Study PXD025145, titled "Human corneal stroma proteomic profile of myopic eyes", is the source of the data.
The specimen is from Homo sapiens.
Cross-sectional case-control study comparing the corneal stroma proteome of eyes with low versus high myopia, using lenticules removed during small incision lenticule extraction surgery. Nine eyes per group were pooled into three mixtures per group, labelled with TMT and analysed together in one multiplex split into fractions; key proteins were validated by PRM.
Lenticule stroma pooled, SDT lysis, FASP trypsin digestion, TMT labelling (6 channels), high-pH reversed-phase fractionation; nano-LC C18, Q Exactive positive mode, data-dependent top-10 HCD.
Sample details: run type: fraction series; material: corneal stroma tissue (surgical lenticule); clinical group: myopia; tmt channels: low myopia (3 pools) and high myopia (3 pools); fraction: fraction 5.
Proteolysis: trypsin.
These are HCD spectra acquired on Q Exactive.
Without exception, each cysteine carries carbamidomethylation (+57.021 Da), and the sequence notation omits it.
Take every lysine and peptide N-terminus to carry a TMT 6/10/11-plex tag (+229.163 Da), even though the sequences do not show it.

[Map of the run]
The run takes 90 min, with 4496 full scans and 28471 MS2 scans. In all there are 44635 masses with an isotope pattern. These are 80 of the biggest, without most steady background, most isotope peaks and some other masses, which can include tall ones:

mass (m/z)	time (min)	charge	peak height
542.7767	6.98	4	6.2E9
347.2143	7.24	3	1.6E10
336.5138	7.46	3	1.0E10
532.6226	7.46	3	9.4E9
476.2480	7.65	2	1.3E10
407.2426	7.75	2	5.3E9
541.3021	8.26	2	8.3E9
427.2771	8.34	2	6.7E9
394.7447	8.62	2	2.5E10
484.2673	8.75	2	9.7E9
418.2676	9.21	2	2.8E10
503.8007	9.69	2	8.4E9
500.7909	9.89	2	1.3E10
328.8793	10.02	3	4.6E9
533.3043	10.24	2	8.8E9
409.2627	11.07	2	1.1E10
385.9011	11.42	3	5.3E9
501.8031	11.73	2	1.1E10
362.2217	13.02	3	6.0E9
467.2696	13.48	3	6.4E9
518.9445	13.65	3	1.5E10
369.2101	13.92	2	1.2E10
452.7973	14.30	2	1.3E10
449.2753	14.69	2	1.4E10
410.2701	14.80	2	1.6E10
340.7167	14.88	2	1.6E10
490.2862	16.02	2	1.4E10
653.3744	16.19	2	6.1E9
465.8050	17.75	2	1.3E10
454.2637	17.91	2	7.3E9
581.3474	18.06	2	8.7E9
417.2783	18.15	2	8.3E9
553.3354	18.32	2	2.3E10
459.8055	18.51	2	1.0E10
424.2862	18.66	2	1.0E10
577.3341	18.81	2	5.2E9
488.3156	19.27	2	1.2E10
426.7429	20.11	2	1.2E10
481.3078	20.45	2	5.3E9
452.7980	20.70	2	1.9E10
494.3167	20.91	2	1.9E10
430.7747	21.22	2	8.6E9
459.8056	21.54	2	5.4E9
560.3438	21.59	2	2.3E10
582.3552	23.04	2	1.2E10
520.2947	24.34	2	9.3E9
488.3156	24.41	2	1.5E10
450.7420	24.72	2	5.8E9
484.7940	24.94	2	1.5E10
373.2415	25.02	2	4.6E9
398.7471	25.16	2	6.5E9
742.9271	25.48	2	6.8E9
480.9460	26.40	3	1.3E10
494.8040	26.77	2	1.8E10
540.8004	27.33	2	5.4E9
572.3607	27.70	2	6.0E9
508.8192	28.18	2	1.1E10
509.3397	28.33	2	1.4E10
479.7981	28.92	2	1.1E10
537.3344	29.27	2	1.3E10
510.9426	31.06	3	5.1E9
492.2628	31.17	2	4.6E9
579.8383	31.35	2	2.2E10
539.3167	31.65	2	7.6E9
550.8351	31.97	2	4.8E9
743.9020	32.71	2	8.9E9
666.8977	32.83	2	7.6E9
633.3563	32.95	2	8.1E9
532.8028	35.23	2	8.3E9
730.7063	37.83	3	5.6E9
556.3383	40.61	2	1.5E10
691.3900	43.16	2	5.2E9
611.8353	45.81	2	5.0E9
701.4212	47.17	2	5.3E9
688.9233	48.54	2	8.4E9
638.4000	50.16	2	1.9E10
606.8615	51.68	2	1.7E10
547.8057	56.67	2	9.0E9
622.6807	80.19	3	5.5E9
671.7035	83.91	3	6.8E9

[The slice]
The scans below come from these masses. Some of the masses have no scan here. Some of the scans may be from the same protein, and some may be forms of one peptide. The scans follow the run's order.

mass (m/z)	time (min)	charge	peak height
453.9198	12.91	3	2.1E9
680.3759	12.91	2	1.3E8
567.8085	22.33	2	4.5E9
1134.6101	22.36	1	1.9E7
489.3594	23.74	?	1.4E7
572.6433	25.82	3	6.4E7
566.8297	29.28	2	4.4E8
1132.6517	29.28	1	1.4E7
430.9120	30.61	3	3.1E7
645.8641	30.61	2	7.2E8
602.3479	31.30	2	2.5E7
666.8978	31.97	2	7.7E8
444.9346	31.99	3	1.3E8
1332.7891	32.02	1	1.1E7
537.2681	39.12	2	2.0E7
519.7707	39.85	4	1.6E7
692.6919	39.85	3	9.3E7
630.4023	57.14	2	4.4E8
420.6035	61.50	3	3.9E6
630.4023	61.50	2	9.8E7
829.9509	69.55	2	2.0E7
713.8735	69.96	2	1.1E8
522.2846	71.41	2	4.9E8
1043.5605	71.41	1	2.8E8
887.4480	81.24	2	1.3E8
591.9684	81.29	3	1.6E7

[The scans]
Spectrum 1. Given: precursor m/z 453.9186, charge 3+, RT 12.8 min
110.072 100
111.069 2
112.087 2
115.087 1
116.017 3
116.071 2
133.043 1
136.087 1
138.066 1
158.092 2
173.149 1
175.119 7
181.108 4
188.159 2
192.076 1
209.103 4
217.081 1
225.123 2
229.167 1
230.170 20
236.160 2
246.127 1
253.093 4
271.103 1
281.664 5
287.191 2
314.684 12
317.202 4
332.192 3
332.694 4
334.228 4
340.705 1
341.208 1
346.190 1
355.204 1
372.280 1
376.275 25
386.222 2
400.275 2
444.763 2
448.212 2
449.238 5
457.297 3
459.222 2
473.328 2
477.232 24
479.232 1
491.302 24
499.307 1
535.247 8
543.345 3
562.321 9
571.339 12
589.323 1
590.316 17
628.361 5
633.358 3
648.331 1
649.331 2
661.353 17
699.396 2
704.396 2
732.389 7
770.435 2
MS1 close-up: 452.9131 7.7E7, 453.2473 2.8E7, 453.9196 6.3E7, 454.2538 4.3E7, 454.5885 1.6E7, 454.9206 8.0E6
Assignments: 376.275: y1 +K, 491.302: y2 +D, 628.361: y3 +H, 314.684: y3^2, 699.396: y4 +A, 770.435: y5 +A, 317.202: b1 +S, 477.232: b2 +C, 590.316: b3 +I, 661.353: b4 +A, 732.389: b5 +A, 459.222: b2-H2O, 449.238: a2, 562.321: a3, 633.358: a4, 704.396: a5, 181.108: internal AH-CO, 209.103: internal AH, 253.093: internal HD, 110.072: imm H, 133.043: imm C(cam), 230.170: whole tag
Leading candidate: SCIAAHDK (confidence 0.99)
Protein: Transforming growth factor-beta-induced protein ig-h3 (TGFBI, Q15582)

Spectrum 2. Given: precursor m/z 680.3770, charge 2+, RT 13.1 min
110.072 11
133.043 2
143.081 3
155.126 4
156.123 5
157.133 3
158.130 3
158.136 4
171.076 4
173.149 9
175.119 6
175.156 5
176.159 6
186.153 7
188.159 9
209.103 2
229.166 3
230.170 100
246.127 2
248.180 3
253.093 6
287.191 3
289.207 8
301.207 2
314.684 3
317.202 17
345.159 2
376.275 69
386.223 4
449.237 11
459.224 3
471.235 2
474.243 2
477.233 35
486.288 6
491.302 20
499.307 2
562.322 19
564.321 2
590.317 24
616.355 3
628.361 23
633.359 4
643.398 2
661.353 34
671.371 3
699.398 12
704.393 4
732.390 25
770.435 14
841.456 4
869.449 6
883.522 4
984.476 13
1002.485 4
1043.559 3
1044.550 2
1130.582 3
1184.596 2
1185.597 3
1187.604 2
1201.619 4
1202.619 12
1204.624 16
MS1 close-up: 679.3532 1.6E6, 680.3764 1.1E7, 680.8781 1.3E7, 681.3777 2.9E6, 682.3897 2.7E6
The same neutral mass as scan 1, in a different charge state and at about the same time. Shared peaks include that scan's b3, b4, b5, y1, y2, y3, y4 and y5.
Assignments: 376.275: y1 +K, 491.302: y2 +D, 628.361: y3 +H, 699.398: y4 +A, 770.435: y5 +A, 883.522: y6 +I, 1043.559: y7 +C, 317.202: b1 +S, 477.233: b2 +C, 590.317: b3 +I, 661.353: b4 +A, 732.390: b5 +A, 869.449: b6 +H, 984.476: b7 +D, 459.224: b2-H2O, 289.207: a1, 449.237: a2, 562.322: a3, 633.359: a4, 704.393: a5, 841.456: a6, 671.371: prec-H2O^2, 143.081: internal AA, 209.103: internal AH, 253.093: internal HD, 345.159: internal CIA, 110.072: imm H, 133.043: imm C(cam), 230.170: whole tag
Leading candidate: SCIAAHDK (confidence 0.99)
Protein: Transforming growth factor-beta-induced protein ig-h3 (TGFBI, Q15582)

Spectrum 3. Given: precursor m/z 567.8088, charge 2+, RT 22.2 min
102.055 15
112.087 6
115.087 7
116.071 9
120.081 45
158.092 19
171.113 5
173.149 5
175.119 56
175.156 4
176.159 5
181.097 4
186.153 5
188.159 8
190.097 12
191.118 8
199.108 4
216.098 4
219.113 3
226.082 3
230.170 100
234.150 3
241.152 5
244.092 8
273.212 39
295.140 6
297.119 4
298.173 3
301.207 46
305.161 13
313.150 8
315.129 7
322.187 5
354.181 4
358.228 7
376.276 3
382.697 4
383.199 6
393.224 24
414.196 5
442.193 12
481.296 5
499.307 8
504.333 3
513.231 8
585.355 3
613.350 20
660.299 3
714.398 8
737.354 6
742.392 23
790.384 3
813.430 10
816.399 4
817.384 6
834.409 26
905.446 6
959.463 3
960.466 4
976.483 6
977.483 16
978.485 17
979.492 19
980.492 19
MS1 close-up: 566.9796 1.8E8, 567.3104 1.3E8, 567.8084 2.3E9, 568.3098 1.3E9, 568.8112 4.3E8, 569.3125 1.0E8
Assignments: 175.119: y1 +R, 322.187: y2 +F, 393.224: y3 +A, 737.354: y6 +TNE, 834.409: y7 +P, 301.207: b1 +A, 499.307: b3 +PT, 613.350: b4 +N, 742.392: b5 +E, 813.430: b6 +A, 158.092: y1-NH3, 305.161: y2-NH3, 816.399: y7-H2O, 817.384: y7-NH3, 481.296: b3-H2O, 273.212: a1, 585.355: a4, 714.398: a5, 171.113: internal PT-CO, 181.097: internal PT-H2O, 191.118: internal AF-CO, 199.108: internal PT, 216.098: internal TN, 219.113: internal AF, 226.082: internal NE-H2O, 244.092: internal NE, 295.140: internal PTN-H2O, 297.119: internal NEA-H2O, 313.150: internal PTN, 315.129: internal NEA, 442.193: internal PTNE, 513.231: internal PTNEA, 660.299: internal PTNEAF, 102.055: imm E, 112.087: imm R-NH3, 120.081: imm F, 230.170: whole tag
Leading candidate: APTNEAFR (confidence 0.99)
Protein: Transforming growth factor-beta-induced protein ig-h3 (TGFBI, Q15582)

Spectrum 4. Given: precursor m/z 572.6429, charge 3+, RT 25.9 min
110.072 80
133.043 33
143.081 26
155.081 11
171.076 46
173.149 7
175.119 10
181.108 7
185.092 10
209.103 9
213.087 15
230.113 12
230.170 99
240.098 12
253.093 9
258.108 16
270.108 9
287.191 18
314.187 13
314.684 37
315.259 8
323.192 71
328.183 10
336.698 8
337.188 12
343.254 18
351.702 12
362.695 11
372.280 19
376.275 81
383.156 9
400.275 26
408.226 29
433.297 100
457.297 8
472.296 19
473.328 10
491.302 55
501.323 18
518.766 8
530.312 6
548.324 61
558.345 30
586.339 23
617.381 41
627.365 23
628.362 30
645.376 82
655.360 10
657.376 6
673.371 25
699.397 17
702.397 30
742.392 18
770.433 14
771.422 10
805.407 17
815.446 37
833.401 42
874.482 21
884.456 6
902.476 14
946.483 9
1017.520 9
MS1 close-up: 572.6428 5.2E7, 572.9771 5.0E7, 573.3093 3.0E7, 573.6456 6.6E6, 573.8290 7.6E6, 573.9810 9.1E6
Compared with scan 2, this peptide measures about 356.17 Da heavier. Recurring here: scan 2's y1, y2, y3, y4 and y5. Moved by the same mass: that scan's b1 to 673.371 (b4 here), b2 to 833.401 (b5 here), b3 to 946.483 (b6 here), b4 to 1017.520 (b7 here).
Assignments: 376.275: y1 +K, 491.302: y2 +D, 628.362: y3 +H, 314.684: y3^2, 699.397: y4 +A, 770.433: y5 +A, 343.254: b1 +I, 472.296: b2 +E, 586.339: b3 +N, 673.371: b4 +S, 833.401: b5 +C, 946.483: b6 +I, 1017.520: b7 +A, 655.360: b4-H2O, 315.259: a1, 558.345: a3, 645.376: a4, 805.407: a5, 110.072: imm H, 133.043: imm C(cam), 230.170: whole tag
Leading candidate: IENSCIAAHDK (confidence 0.99)
Protein: Transforming growth factor-beta-induced protein ig-h3 (TGFBI, Q15582)

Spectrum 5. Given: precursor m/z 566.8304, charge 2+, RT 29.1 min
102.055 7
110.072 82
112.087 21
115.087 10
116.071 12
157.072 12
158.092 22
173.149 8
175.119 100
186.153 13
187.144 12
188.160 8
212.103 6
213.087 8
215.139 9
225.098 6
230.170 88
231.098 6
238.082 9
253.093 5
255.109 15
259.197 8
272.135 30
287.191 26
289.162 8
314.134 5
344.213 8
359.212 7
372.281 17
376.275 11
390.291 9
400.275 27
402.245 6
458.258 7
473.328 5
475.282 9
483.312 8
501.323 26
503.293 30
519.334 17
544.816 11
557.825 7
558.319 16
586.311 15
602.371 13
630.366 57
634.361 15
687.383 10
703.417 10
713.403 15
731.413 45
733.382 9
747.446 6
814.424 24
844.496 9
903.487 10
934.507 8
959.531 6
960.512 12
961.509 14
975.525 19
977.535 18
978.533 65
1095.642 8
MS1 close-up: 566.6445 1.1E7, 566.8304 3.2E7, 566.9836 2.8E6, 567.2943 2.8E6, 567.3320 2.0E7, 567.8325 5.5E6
Assignments: 175.119: y1 +R, 289.162: y2 +N, 402.245: y3 +L, 503.293: y4 +T, 733.382: y6 +TE, 287.191: b1 +G, 400.275: b2 +L, 501.323: b3 +T, 630.366: b4 +E, 731.413: b5 +T, 844.496: b6 +L, 158.092: y1-NH3, 272.135: y2-NH3, 483.312: b3-H2O, 713.403: b5-H2O, 259.197: a1, 372.281: a2, 473.328: a3, 602.371: a4, 703.417: a5, 557.825: prec-H2O^2, 558.319: prec-NH3^2, 187.144: internal LT-CO, 213.087: internal TE-H2O, 215.139: internal LT, 231.098: internal TE, 102.055: imm E, 112.087: imm R-NH3, 230.170: whole tag
Leading candidate: GLTETLNR (confidence 0.99)
Protein: Transforming growth factor-beta-induced protein ig-h3 (TGFBI, Q15582)

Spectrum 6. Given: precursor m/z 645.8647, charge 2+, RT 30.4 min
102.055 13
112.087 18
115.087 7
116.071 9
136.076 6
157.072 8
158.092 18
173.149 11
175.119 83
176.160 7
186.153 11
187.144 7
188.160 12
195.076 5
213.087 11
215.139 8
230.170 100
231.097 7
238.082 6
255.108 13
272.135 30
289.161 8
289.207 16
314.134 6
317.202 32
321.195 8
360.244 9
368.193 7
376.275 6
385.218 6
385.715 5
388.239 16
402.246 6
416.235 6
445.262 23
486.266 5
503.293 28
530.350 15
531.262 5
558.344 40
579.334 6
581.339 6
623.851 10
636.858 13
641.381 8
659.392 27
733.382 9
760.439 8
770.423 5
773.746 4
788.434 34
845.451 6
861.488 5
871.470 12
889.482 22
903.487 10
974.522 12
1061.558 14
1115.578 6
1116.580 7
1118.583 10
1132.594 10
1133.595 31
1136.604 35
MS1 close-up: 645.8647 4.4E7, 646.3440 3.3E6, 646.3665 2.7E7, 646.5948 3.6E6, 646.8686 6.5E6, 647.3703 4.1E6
Relative to scan 5, this peptide measures about 158.07 Da heavier. Shared peaks include that scan's y1, y2, y3, y4 and y6. Moved by the same mass: that scan's b1 to 445.262 (b3 here), b2 to 558.344 (b4 here), b3 to 659.392 (b5 here), b4 to 788.434 (b6 here), b5 to 889.482 (b7 here).
Assignments: 175.119: y1 +R, 289.161: y2 +N, 402.246: y3 +L, 503.293: y4 +T, 733.382: y6 +TE, 903.487: y8 +GL, 974.522: y9 +A, 317.202: b1 +S, 388.239: b2 +A, 445.262: b3 +G, 558.344: b4 +L, 659.392: b5 +T, 788.434: b6 +E, 889.482: b7 +T, 158.092: y1-NH3, 272.135: y2-NH3, 385.218: y3-NH3, 486.266: y4-NH3, 641.381: b5-H2O, 770.423: b6-H2O, 871.470: b7-H2O, 289.207: a1, 360.244: a2, 530.350: a4, 760.439: a6, 861.488: a7, 636.858: prec-H2O^2, 187.144: internal LT-CO, 213.087: internal TE-H2O, 215.139: internal LT, 231.097: internal TE, 102.055: imm E, 112.087: imm R-NH3, 230.170: whole tag
Leading candidate: SAGLTETLNR (confidence 0.99)
Protein: Transforming growth factor-beta-induced protein ig-h3 (TGFBI, Q15582)

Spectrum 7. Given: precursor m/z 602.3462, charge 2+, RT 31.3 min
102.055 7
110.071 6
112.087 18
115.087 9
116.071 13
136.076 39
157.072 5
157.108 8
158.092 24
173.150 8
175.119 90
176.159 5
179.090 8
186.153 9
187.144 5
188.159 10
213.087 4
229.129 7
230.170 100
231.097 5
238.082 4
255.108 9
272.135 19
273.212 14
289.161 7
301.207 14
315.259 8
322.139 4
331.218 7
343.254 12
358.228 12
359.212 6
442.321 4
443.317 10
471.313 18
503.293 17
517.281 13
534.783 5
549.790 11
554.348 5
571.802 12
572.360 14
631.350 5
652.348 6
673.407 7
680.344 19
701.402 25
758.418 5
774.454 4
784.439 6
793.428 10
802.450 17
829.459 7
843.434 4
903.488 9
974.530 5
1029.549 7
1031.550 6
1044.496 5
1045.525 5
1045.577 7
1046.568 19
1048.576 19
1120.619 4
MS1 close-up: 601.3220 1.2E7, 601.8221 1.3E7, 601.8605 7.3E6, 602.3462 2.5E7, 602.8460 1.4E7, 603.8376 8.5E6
Compared with scan 5, this peptide measures about 71.03 Da heavier. The peaks in common include that scan's y1, y2 and y4. Shifted by that mass: that scan's b1 to 358.228 (b2 here), b2 to 471.313 (b3 here), b3 to 572.360 (b4 here), b4 to 701.402 (b5 here), b5 to 802.450 (b6 here).
Assignments: 175.119: y1 +R, 289.161: y2 +N, 503.293: y4 +TL, 903.488: y8, 301.207: b1 +A, 358.228: b2 +G, 471.313: b3 +L, 572.360: b4 +T, 701.402: b5 +E, 802.450: b6 +T, 157.108: y1-H2O, 158.092: y1-NH3, 272.135: y2-NH3, 554.348: b4-H2O, 784.439: b6-H2O, 273.212: a1, 443.317: a3, 673.407: a5, 774.454: a6, 102.055: imm E, 112.087: imm R-NH3, 230.170: whole tag
Leading candidate: AGLTETLNR (confidence 0.99)
Protein: Transforming growth factor-beta-induced protein ig-h3 (TGFBI, Q15582)

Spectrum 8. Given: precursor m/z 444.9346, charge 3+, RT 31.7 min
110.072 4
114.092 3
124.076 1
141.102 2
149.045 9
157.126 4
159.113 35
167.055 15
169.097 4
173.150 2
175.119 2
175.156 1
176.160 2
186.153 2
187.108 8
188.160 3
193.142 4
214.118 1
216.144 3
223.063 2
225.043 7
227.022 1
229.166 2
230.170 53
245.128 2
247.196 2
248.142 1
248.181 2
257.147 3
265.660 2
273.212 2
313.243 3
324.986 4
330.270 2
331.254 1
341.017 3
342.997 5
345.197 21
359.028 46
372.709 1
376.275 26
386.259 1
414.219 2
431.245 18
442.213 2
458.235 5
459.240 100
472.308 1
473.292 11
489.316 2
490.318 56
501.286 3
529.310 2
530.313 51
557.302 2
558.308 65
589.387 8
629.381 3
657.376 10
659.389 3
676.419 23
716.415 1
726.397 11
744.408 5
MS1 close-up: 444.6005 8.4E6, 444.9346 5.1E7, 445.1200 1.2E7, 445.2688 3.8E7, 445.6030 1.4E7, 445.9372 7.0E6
Assignments: 376.275: y1 +K, 490.318: y2 +N, 589.387: y3 +V, 676.419: y4 +S, 345.197: b1 +N[Deamidated], 459.240: b2 +N, 558.308: b3 +V, 657.376: b4 +V, 744.408: b5 +S, 472.308: y2-H2O, 473.292: y2-NH3, 659.389: y4-NH3, 442.213: b2-NH3, 726.397: b5-H2O, 431.245: a2, 530.313: a3, 629.381: a4, 716.415: a5, 159.113: internal VS-CO, 169.097: internal VS-H2O, 187.108: internal VS, 214.118: internal NV, 230.170: whole tag
Leading candidate: N[Deamidated]NVVSVNK (confidence 0.98)
Protein: Transforming growth factor-beta-induced protein ig-h3 (TGFBI, Q15582)

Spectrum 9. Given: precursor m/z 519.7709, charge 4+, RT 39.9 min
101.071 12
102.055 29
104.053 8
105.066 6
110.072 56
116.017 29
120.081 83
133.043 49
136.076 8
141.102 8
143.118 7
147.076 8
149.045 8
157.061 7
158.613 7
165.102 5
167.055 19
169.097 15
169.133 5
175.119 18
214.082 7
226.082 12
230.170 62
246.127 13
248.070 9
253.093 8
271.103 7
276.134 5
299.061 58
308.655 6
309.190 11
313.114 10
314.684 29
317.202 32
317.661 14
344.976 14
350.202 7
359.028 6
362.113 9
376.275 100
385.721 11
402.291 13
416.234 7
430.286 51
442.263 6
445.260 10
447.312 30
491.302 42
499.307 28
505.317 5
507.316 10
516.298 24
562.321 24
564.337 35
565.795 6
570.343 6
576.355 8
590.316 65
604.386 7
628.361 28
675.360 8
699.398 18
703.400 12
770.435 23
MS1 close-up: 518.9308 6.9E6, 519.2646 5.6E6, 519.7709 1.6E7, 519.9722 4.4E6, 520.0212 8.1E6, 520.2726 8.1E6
Relative to scan 4, the neutral mass is about 360.15 Da heavier. The peaks in common include that scan's y1, y2, y3, y3^2, y4 and y5. Moved by the same mass: scan 4's b1 to 703.400 (b4 here).
Assignments: 376.275: y1 +K, 491.302: y2 +D, 628.361: y3 +H, 314.684: y3^2, 699.398: y4 +A, 350.202: y4^2, 770.435: y5 +A, 385.721: y5^2, 442.263: y6^2 +I, 565.795: y8^2 +SC, 317.202: b1 +S, 430.286: b2 +L, 590.316: b3 +C, 703.400: b4 +I, 402.291: a2, 562.321: a3, 248.070: internal SC, 253.093: internal HD, 362.113: internal NSC, 102.055: imm E, 110.072: imm H, 133.043: imm C(cam), 230.170: whole tag
Leading candidate: SLCIENSCIAAHDK (confidence 0.99)
Protein: Transforming growth factor-beta-induced protein ig-h3 (TGFBI, Q15582)

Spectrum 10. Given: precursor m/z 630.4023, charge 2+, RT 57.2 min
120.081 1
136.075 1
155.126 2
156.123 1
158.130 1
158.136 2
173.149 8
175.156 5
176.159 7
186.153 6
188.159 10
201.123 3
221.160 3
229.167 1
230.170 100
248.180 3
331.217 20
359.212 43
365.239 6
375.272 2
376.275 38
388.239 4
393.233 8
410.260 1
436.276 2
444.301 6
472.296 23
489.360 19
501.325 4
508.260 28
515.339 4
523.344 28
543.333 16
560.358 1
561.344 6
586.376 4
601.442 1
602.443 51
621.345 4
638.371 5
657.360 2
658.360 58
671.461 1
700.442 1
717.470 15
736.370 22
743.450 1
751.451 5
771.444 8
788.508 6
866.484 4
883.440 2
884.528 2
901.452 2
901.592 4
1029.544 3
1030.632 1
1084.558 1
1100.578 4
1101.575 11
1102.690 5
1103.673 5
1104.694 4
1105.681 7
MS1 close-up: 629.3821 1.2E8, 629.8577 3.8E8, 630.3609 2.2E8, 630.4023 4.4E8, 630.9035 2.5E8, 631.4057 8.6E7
Assignments: 376.275: y1 +K, 489.360: y2 +L, 602.443: y3 +I, 717.470: y4 +N[Deamidated], 788.508: y5 +A, 901.592: y6 +L, 359.212: b1 +E, 472.296: b2 +L, 543.333: b3 +A, 658.360: b4 +N[Deamidated], 771.444: b5 +I, 884.528: b6 +L, 700.442: y4-NH3, 331.217: a1, 444.301: a2, 515.339: a3, 743.450: a5, 230.170: whole tag
Leading candidate: ELAN[Deamidated]ILK (confidence 0.99)
Protein: Transforming growth factor-beta-induced protein ig-h3 (TGFBI, Q15582) (or a close relative)

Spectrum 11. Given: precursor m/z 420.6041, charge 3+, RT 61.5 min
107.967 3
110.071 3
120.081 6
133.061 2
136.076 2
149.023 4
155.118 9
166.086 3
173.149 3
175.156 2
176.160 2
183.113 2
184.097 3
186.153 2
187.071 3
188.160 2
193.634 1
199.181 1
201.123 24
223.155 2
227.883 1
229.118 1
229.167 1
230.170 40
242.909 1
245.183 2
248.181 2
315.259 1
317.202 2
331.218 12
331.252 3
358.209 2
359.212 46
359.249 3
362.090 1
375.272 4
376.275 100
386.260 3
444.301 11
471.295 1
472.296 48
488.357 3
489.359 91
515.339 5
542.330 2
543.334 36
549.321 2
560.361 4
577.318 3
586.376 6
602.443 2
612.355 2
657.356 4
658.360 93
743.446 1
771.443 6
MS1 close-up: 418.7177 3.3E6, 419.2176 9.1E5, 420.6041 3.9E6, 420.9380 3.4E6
Same neutral mass as scan 10, in a different charge state, but 4 min later. Recurring here: that scan's b1, b2, b3, b4, b5, y1, y2 and y3.
Assignments: 376.275: y1 +K, 489.359: y2 +L, 245.183: y2^2, 602.443: y3 +I, 359.212: b1 +E, 472.296: b2 +L, 543.334: b3 +A, 658.360: b4 +N[Deamidated], 771.443: b5 +I, 359.249: y1-NH3, 331.218: a1, 444.301: a2, 515.339: a3, 743.446: a5, 187.071: internal AN[Deamidated], 201.123: internal N[Deamidated]I-CO, 229.118: internal N[Deamidated]I, 230.170: whole tag
Leading candidate: ELAN[Deamidated]ILK (confidence 0.99)
Protein: Transforming growth factor-beta-induced protein ig-h3 (TGFBI, Q15582) (or a close relative)

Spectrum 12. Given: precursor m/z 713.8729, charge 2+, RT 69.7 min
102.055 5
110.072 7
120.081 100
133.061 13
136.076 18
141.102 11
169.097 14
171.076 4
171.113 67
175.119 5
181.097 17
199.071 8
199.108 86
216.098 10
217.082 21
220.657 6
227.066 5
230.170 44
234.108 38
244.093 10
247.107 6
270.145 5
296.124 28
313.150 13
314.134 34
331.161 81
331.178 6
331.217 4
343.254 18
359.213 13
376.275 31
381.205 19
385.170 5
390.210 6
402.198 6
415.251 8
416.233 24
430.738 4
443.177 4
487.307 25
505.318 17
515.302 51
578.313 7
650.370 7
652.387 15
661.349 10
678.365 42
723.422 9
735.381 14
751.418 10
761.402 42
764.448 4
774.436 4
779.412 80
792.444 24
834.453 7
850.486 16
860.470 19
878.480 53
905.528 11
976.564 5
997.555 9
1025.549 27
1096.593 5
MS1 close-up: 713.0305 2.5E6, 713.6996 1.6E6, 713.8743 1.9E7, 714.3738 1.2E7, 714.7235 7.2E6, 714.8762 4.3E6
Assignments: 133.061: y1 +N, 234.108: y2 +T, 331.161: y3 +P, 402.198: y4 +A, 359.213: b1 +E, 416.233: b2 +G, 515.302: b3 +V, 678.365: b4 +Y, 779.412: b5 +T, 878.480: b6 +V, 1025.549: b7 +F, 1096.593: b8 +A, 216.098: y2-H2O, 217.082: y2-NH3, 313.150: y3-H2O, 314.134: y3-NH3, 385.170: y4-NH3, 761.402: b5-H2O, 860.470: b6-H2O, 331.217: a1, 487.307: a3, 650.370: a4, 751.418: a5, 850.486: a6, 997.555: a7, 141.102: internal AP-CO, 169.097: internal AP, 171.113: internal PT-CO, 181.097: internal PT-H2O, 199.108: internal PT, 270.145: internal APT, 102.055: imm E, 120.081: imm F, 136.076: imm Y, 230.170: whole tag
Leading candidate: EGVYTVFAPTN (confidence 0.99)
Protein: Transforming growth factor-beta-induced protein ig-h3 (TGFBI, Q15582)

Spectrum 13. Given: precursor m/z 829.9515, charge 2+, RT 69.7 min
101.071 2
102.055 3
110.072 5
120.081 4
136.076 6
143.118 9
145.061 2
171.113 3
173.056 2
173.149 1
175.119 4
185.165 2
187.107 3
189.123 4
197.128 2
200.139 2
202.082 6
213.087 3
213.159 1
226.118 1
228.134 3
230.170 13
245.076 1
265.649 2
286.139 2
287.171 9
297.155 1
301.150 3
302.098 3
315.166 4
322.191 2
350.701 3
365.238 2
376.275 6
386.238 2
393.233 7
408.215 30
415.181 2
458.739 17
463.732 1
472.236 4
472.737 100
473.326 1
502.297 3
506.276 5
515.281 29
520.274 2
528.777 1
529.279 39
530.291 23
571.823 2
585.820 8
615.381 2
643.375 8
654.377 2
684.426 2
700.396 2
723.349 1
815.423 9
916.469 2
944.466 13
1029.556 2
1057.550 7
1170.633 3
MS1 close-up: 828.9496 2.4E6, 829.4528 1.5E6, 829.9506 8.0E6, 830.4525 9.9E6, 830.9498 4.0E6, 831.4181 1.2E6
Assignments: 189.123: y2 +IG, 393.233: b1 +Y, 530.291: b2 +H, 643.375: b3 +I, 700.396: b4 +G, 815.423: b5 +D, 944.466: b6 +E, 1057.550: b7 +I, 529.279: b7^2, 1170.633: b8 +L, 585.820: b8^2, 171.113: y2-H2O, 228.134: y3-H2O, 520.274: b7-H2O^2, 365.238: a1, 502.297: a2, 615.381: a3, 916.469: a6, 1029.556: a7, 202.082: internal SGG, 286.139: internal IGD, 301.150: internal VSGG, 302.098: internal GDE, 315.166: internal SGGI, 415.181: internal IGDE, 102.055: imm E, 110.072: imm H, 136.076: imm Y, 230.170: whole tag
Leading candidate: YHIGDEILVSGGIG (confidence 0.99)
Protein: Transforming growth factor-beta-induced protein ig-h3 (TGFBI, Q15582)

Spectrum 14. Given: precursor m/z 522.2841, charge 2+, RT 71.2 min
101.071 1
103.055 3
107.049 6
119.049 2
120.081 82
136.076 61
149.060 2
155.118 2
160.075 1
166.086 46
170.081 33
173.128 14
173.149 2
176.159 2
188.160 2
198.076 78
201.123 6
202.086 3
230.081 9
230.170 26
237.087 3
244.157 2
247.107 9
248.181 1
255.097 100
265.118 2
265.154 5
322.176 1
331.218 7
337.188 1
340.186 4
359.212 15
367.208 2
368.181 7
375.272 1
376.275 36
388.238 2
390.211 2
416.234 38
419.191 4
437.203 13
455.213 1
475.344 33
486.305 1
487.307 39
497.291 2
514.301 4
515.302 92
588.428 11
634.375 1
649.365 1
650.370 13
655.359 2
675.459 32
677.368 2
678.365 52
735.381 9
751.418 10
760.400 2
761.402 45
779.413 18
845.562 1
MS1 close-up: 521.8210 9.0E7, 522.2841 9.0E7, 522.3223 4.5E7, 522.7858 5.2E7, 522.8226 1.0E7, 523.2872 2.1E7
Against scan 12, the neutral mass is about 383.18 Da lighter. The peaks in common include that scan's b1, b2, b3, b4 and b5.
Assignments: 166.086: y1 +F, 265.154: y2 +V, 359.212: b1 +E, 416.234: b2 +G, 515.302: b3 +V, 678.365: b4 +Y, 779.413: b5 +T, 497.291: b3-H2O, 761.402: b5-H2O, 331.218: a1, 388.238: a2, 487.307: a3, 650.370: a4, 751.418: a5, 173.128: internal TV-CO, 201.123: internal TV, 247.107: internal YT-H2O, 265.118: internal YT, 120.081: imm F, 136.076: imm Y, 230.170: whole tag
Leading candidate: EGVYTVF (confidence 0.99)
Protein: Transforming growth factor-beta-induced protein ig-h3 (TGFBI, Q15582)

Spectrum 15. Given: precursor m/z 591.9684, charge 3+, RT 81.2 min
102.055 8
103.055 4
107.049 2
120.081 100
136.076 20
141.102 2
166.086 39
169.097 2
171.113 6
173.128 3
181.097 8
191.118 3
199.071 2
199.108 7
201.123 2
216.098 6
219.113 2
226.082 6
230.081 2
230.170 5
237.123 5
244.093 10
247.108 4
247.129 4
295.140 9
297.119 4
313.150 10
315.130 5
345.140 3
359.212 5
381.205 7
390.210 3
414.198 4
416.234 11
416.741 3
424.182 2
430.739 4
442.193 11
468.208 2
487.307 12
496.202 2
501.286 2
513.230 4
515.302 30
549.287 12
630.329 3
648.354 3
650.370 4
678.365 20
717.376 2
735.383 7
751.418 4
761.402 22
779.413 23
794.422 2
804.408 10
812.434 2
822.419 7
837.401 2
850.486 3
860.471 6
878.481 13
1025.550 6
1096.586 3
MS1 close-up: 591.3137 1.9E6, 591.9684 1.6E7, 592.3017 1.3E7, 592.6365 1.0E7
Compared with scan 12, this peptide measures about 347.15 Da heavier. The peaks in common include that scan's b1, b2, b3, b4, b5, b6, b7 and b8.
Assignments: 166.086: y1 +F, 237.123: y2 +A, 359.212: b1 +E, 416.234: b2 +G, 515.302: b3 +V, 678.365: b4 +Y, 779.413: b5 +T, 878.481: b6 +V, 1025.550: b7 +F, 1096.586: b8 +A, 219.113: y2-H2O, 761.402: b5-H2O, 860.471: b6-H2O, 487.307: a3, 650.370: a4, 751.418: a5, 850.486: a6, 141.102: internal AP-CO, 169.097: internal AP, 171.113: internal PT-CO, 173.128: internal TV-CO, 181.097: internal PT-H2O, 199.108: internal PT, 201.123: internal TV, 216.098: internal TN, 226.082: internal NE-H2O, 244.093: internal NE, 295.140: internal PTN-H2O, 297.119: internal NEA-H2O, 313.150: internal PTN, 315.130: internal NEA, 345.140: internal TNE, 442.193: internal PTNE, 513.230: internal PTNEA, 102.055: imm E, 120.081: imm F, 136.076: imm Y, 230.170: whole tag
Leading candidate: EGVYTVFAPTNEAF (confidence 0.99)
Protein: Transforming growth factor-beta-induced protein ig-h3 (TGFBI, Q15582)

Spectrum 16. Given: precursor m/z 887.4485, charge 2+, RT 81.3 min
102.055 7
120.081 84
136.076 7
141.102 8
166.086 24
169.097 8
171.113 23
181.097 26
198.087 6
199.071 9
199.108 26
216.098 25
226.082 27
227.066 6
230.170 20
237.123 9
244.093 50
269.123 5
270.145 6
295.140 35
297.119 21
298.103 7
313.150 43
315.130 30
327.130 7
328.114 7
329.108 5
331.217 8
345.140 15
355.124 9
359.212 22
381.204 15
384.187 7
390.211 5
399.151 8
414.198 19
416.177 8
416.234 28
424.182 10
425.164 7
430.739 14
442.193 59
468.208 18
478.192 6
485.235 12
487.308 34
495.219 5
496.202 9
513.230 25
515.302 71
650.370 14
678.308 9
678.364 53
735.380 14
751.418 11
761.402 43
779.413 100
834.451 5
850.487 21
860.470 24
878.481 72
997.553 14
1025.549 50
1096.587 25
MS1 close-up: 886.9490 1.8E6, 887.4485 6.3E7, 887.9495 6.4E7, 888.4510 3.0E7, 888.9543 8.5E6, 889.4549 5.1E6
Same neutral mass as scan 15, in a different charge state and at about the same time. Recurring here: scan 15's b3, b4, b5, b6, b7, b8, y1 and y2.
Assignments: 166.086: y1 +F, 237.123: y2 +A, 678.308: y6, 359.212: b1 +E, 416.234: b2 +G, 515.302: b3 +V, 678.364: b4 +Y, 779.413: b5 +T, 878.481: b6 +V, 1025.549: b7 +F, 1096.587: b8 +A, 761.402: b5-H2O, 860.470: b6-H2O, 331.217: a1, 487.308: a3, 650.370: a4, 751.418: a5, 850.487: a6, 997.553: a7, 141.102: internal AP-CO, 169.097: internal AP, 171.113: internal PT-CO, 181.097: internal PT-H2O, 198.087: internal TN-H2O, 199.108: internal PT, 216.098: internal TN, 226.082: internal NE-H2O, 244.093: internal NE, 270.145: internal APT, 295.140: internal PTN-H2O, 297.119: internal NEA-H2O, 313.150: internal PTN, 315.130: internal NEA, 327.130: internal TNE-H2O, 345.140: internal TNE, 384.187: internal APTN, 416.177: internal TNEA, 442.193: internal PTNE, 513.230: internal PTNEA, 102.055: imm E, 120.081: imm F, 136.076: imm Y, 230.170: whole tag
Leading candidate: EGVYTVFAPTNEAF (confidence 0.99)
Protein: Transforming growth factor-beta-induced protein ig-h3 (TGFBI, Q15582)

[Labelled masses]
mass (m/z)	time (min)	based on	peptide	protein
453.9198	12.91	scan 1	SCIAAHDK	TGFBI
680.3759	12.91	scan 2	SCIAAHDK	TGFBI
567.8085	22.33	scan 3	APTNEAFR	TGFBI
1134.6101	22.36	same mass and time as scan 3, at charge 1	APTNEAFR	TGFBI
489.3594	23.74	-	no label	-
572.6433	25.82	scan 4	IENSCIAAHDK	TGFBI
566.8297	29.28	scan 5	GLTETLNR	TGFBI
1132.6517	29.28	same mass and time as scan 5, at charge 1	GLTETLNR	TGFBI
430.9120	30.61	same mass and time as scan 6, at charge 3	SAGLTETLNR	TGFBI
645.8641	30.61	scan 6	SAGLTETLNR	TGFBI
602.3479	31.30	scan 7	AGLTETLNR	TGFBI
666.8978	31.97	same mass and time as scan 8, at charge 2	N[Deamidated]NVVSVNK	TGFBI
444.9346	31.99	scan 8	N[Deamidated]NVVSVNK	TGFBI
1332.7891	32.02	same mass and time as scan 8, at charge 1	N[Deamidated]NVVSVNK	TGFBI
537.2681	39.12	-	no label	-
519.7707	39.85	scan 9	SLCIENSCIAAHDK	TGFBI
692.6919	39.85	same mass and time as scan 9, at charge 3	SLCIENSCIAAHDK	TGFBI
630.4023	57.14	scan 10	ELAN[Deamidated]ILK	TGFBI (or a close relative)
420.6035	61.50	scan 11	ELAN[Deamidated]ILK	TGFBI (or a close relative)
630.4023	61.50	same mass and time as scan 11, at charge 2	ELAN[Deamidated]ILK	TGFBI (or a close relative)
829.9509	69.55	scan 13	YHIGDEILVSGGIG	TGFBI
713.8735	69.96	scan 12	EGVYTVFAPTN	TGFBI
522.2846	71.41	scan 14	EGVYTVF	TGFBI
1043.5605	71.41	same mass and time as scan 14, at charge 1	EGVYTVF	TGFBI
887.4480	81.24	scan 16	EGVYTVFAPTNEAF	TGFBI
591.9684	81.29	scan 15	EGVYTVFAPTNEAF	TGFBI

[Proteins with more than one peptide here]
- Scans 1, 2, 3, 4, 5, 6, 7, 8, 9, 10, 11, 12, 13, 14, 15 and 16: 13 peptides of Transforming growth factor-beta-induced protein ig-h3 (TGFBI, Q15582). These scans cover residues 471-484, 524-548, 564-584 and 603-610 of its 683 residues. 1 of the peptides could also come from a close relative.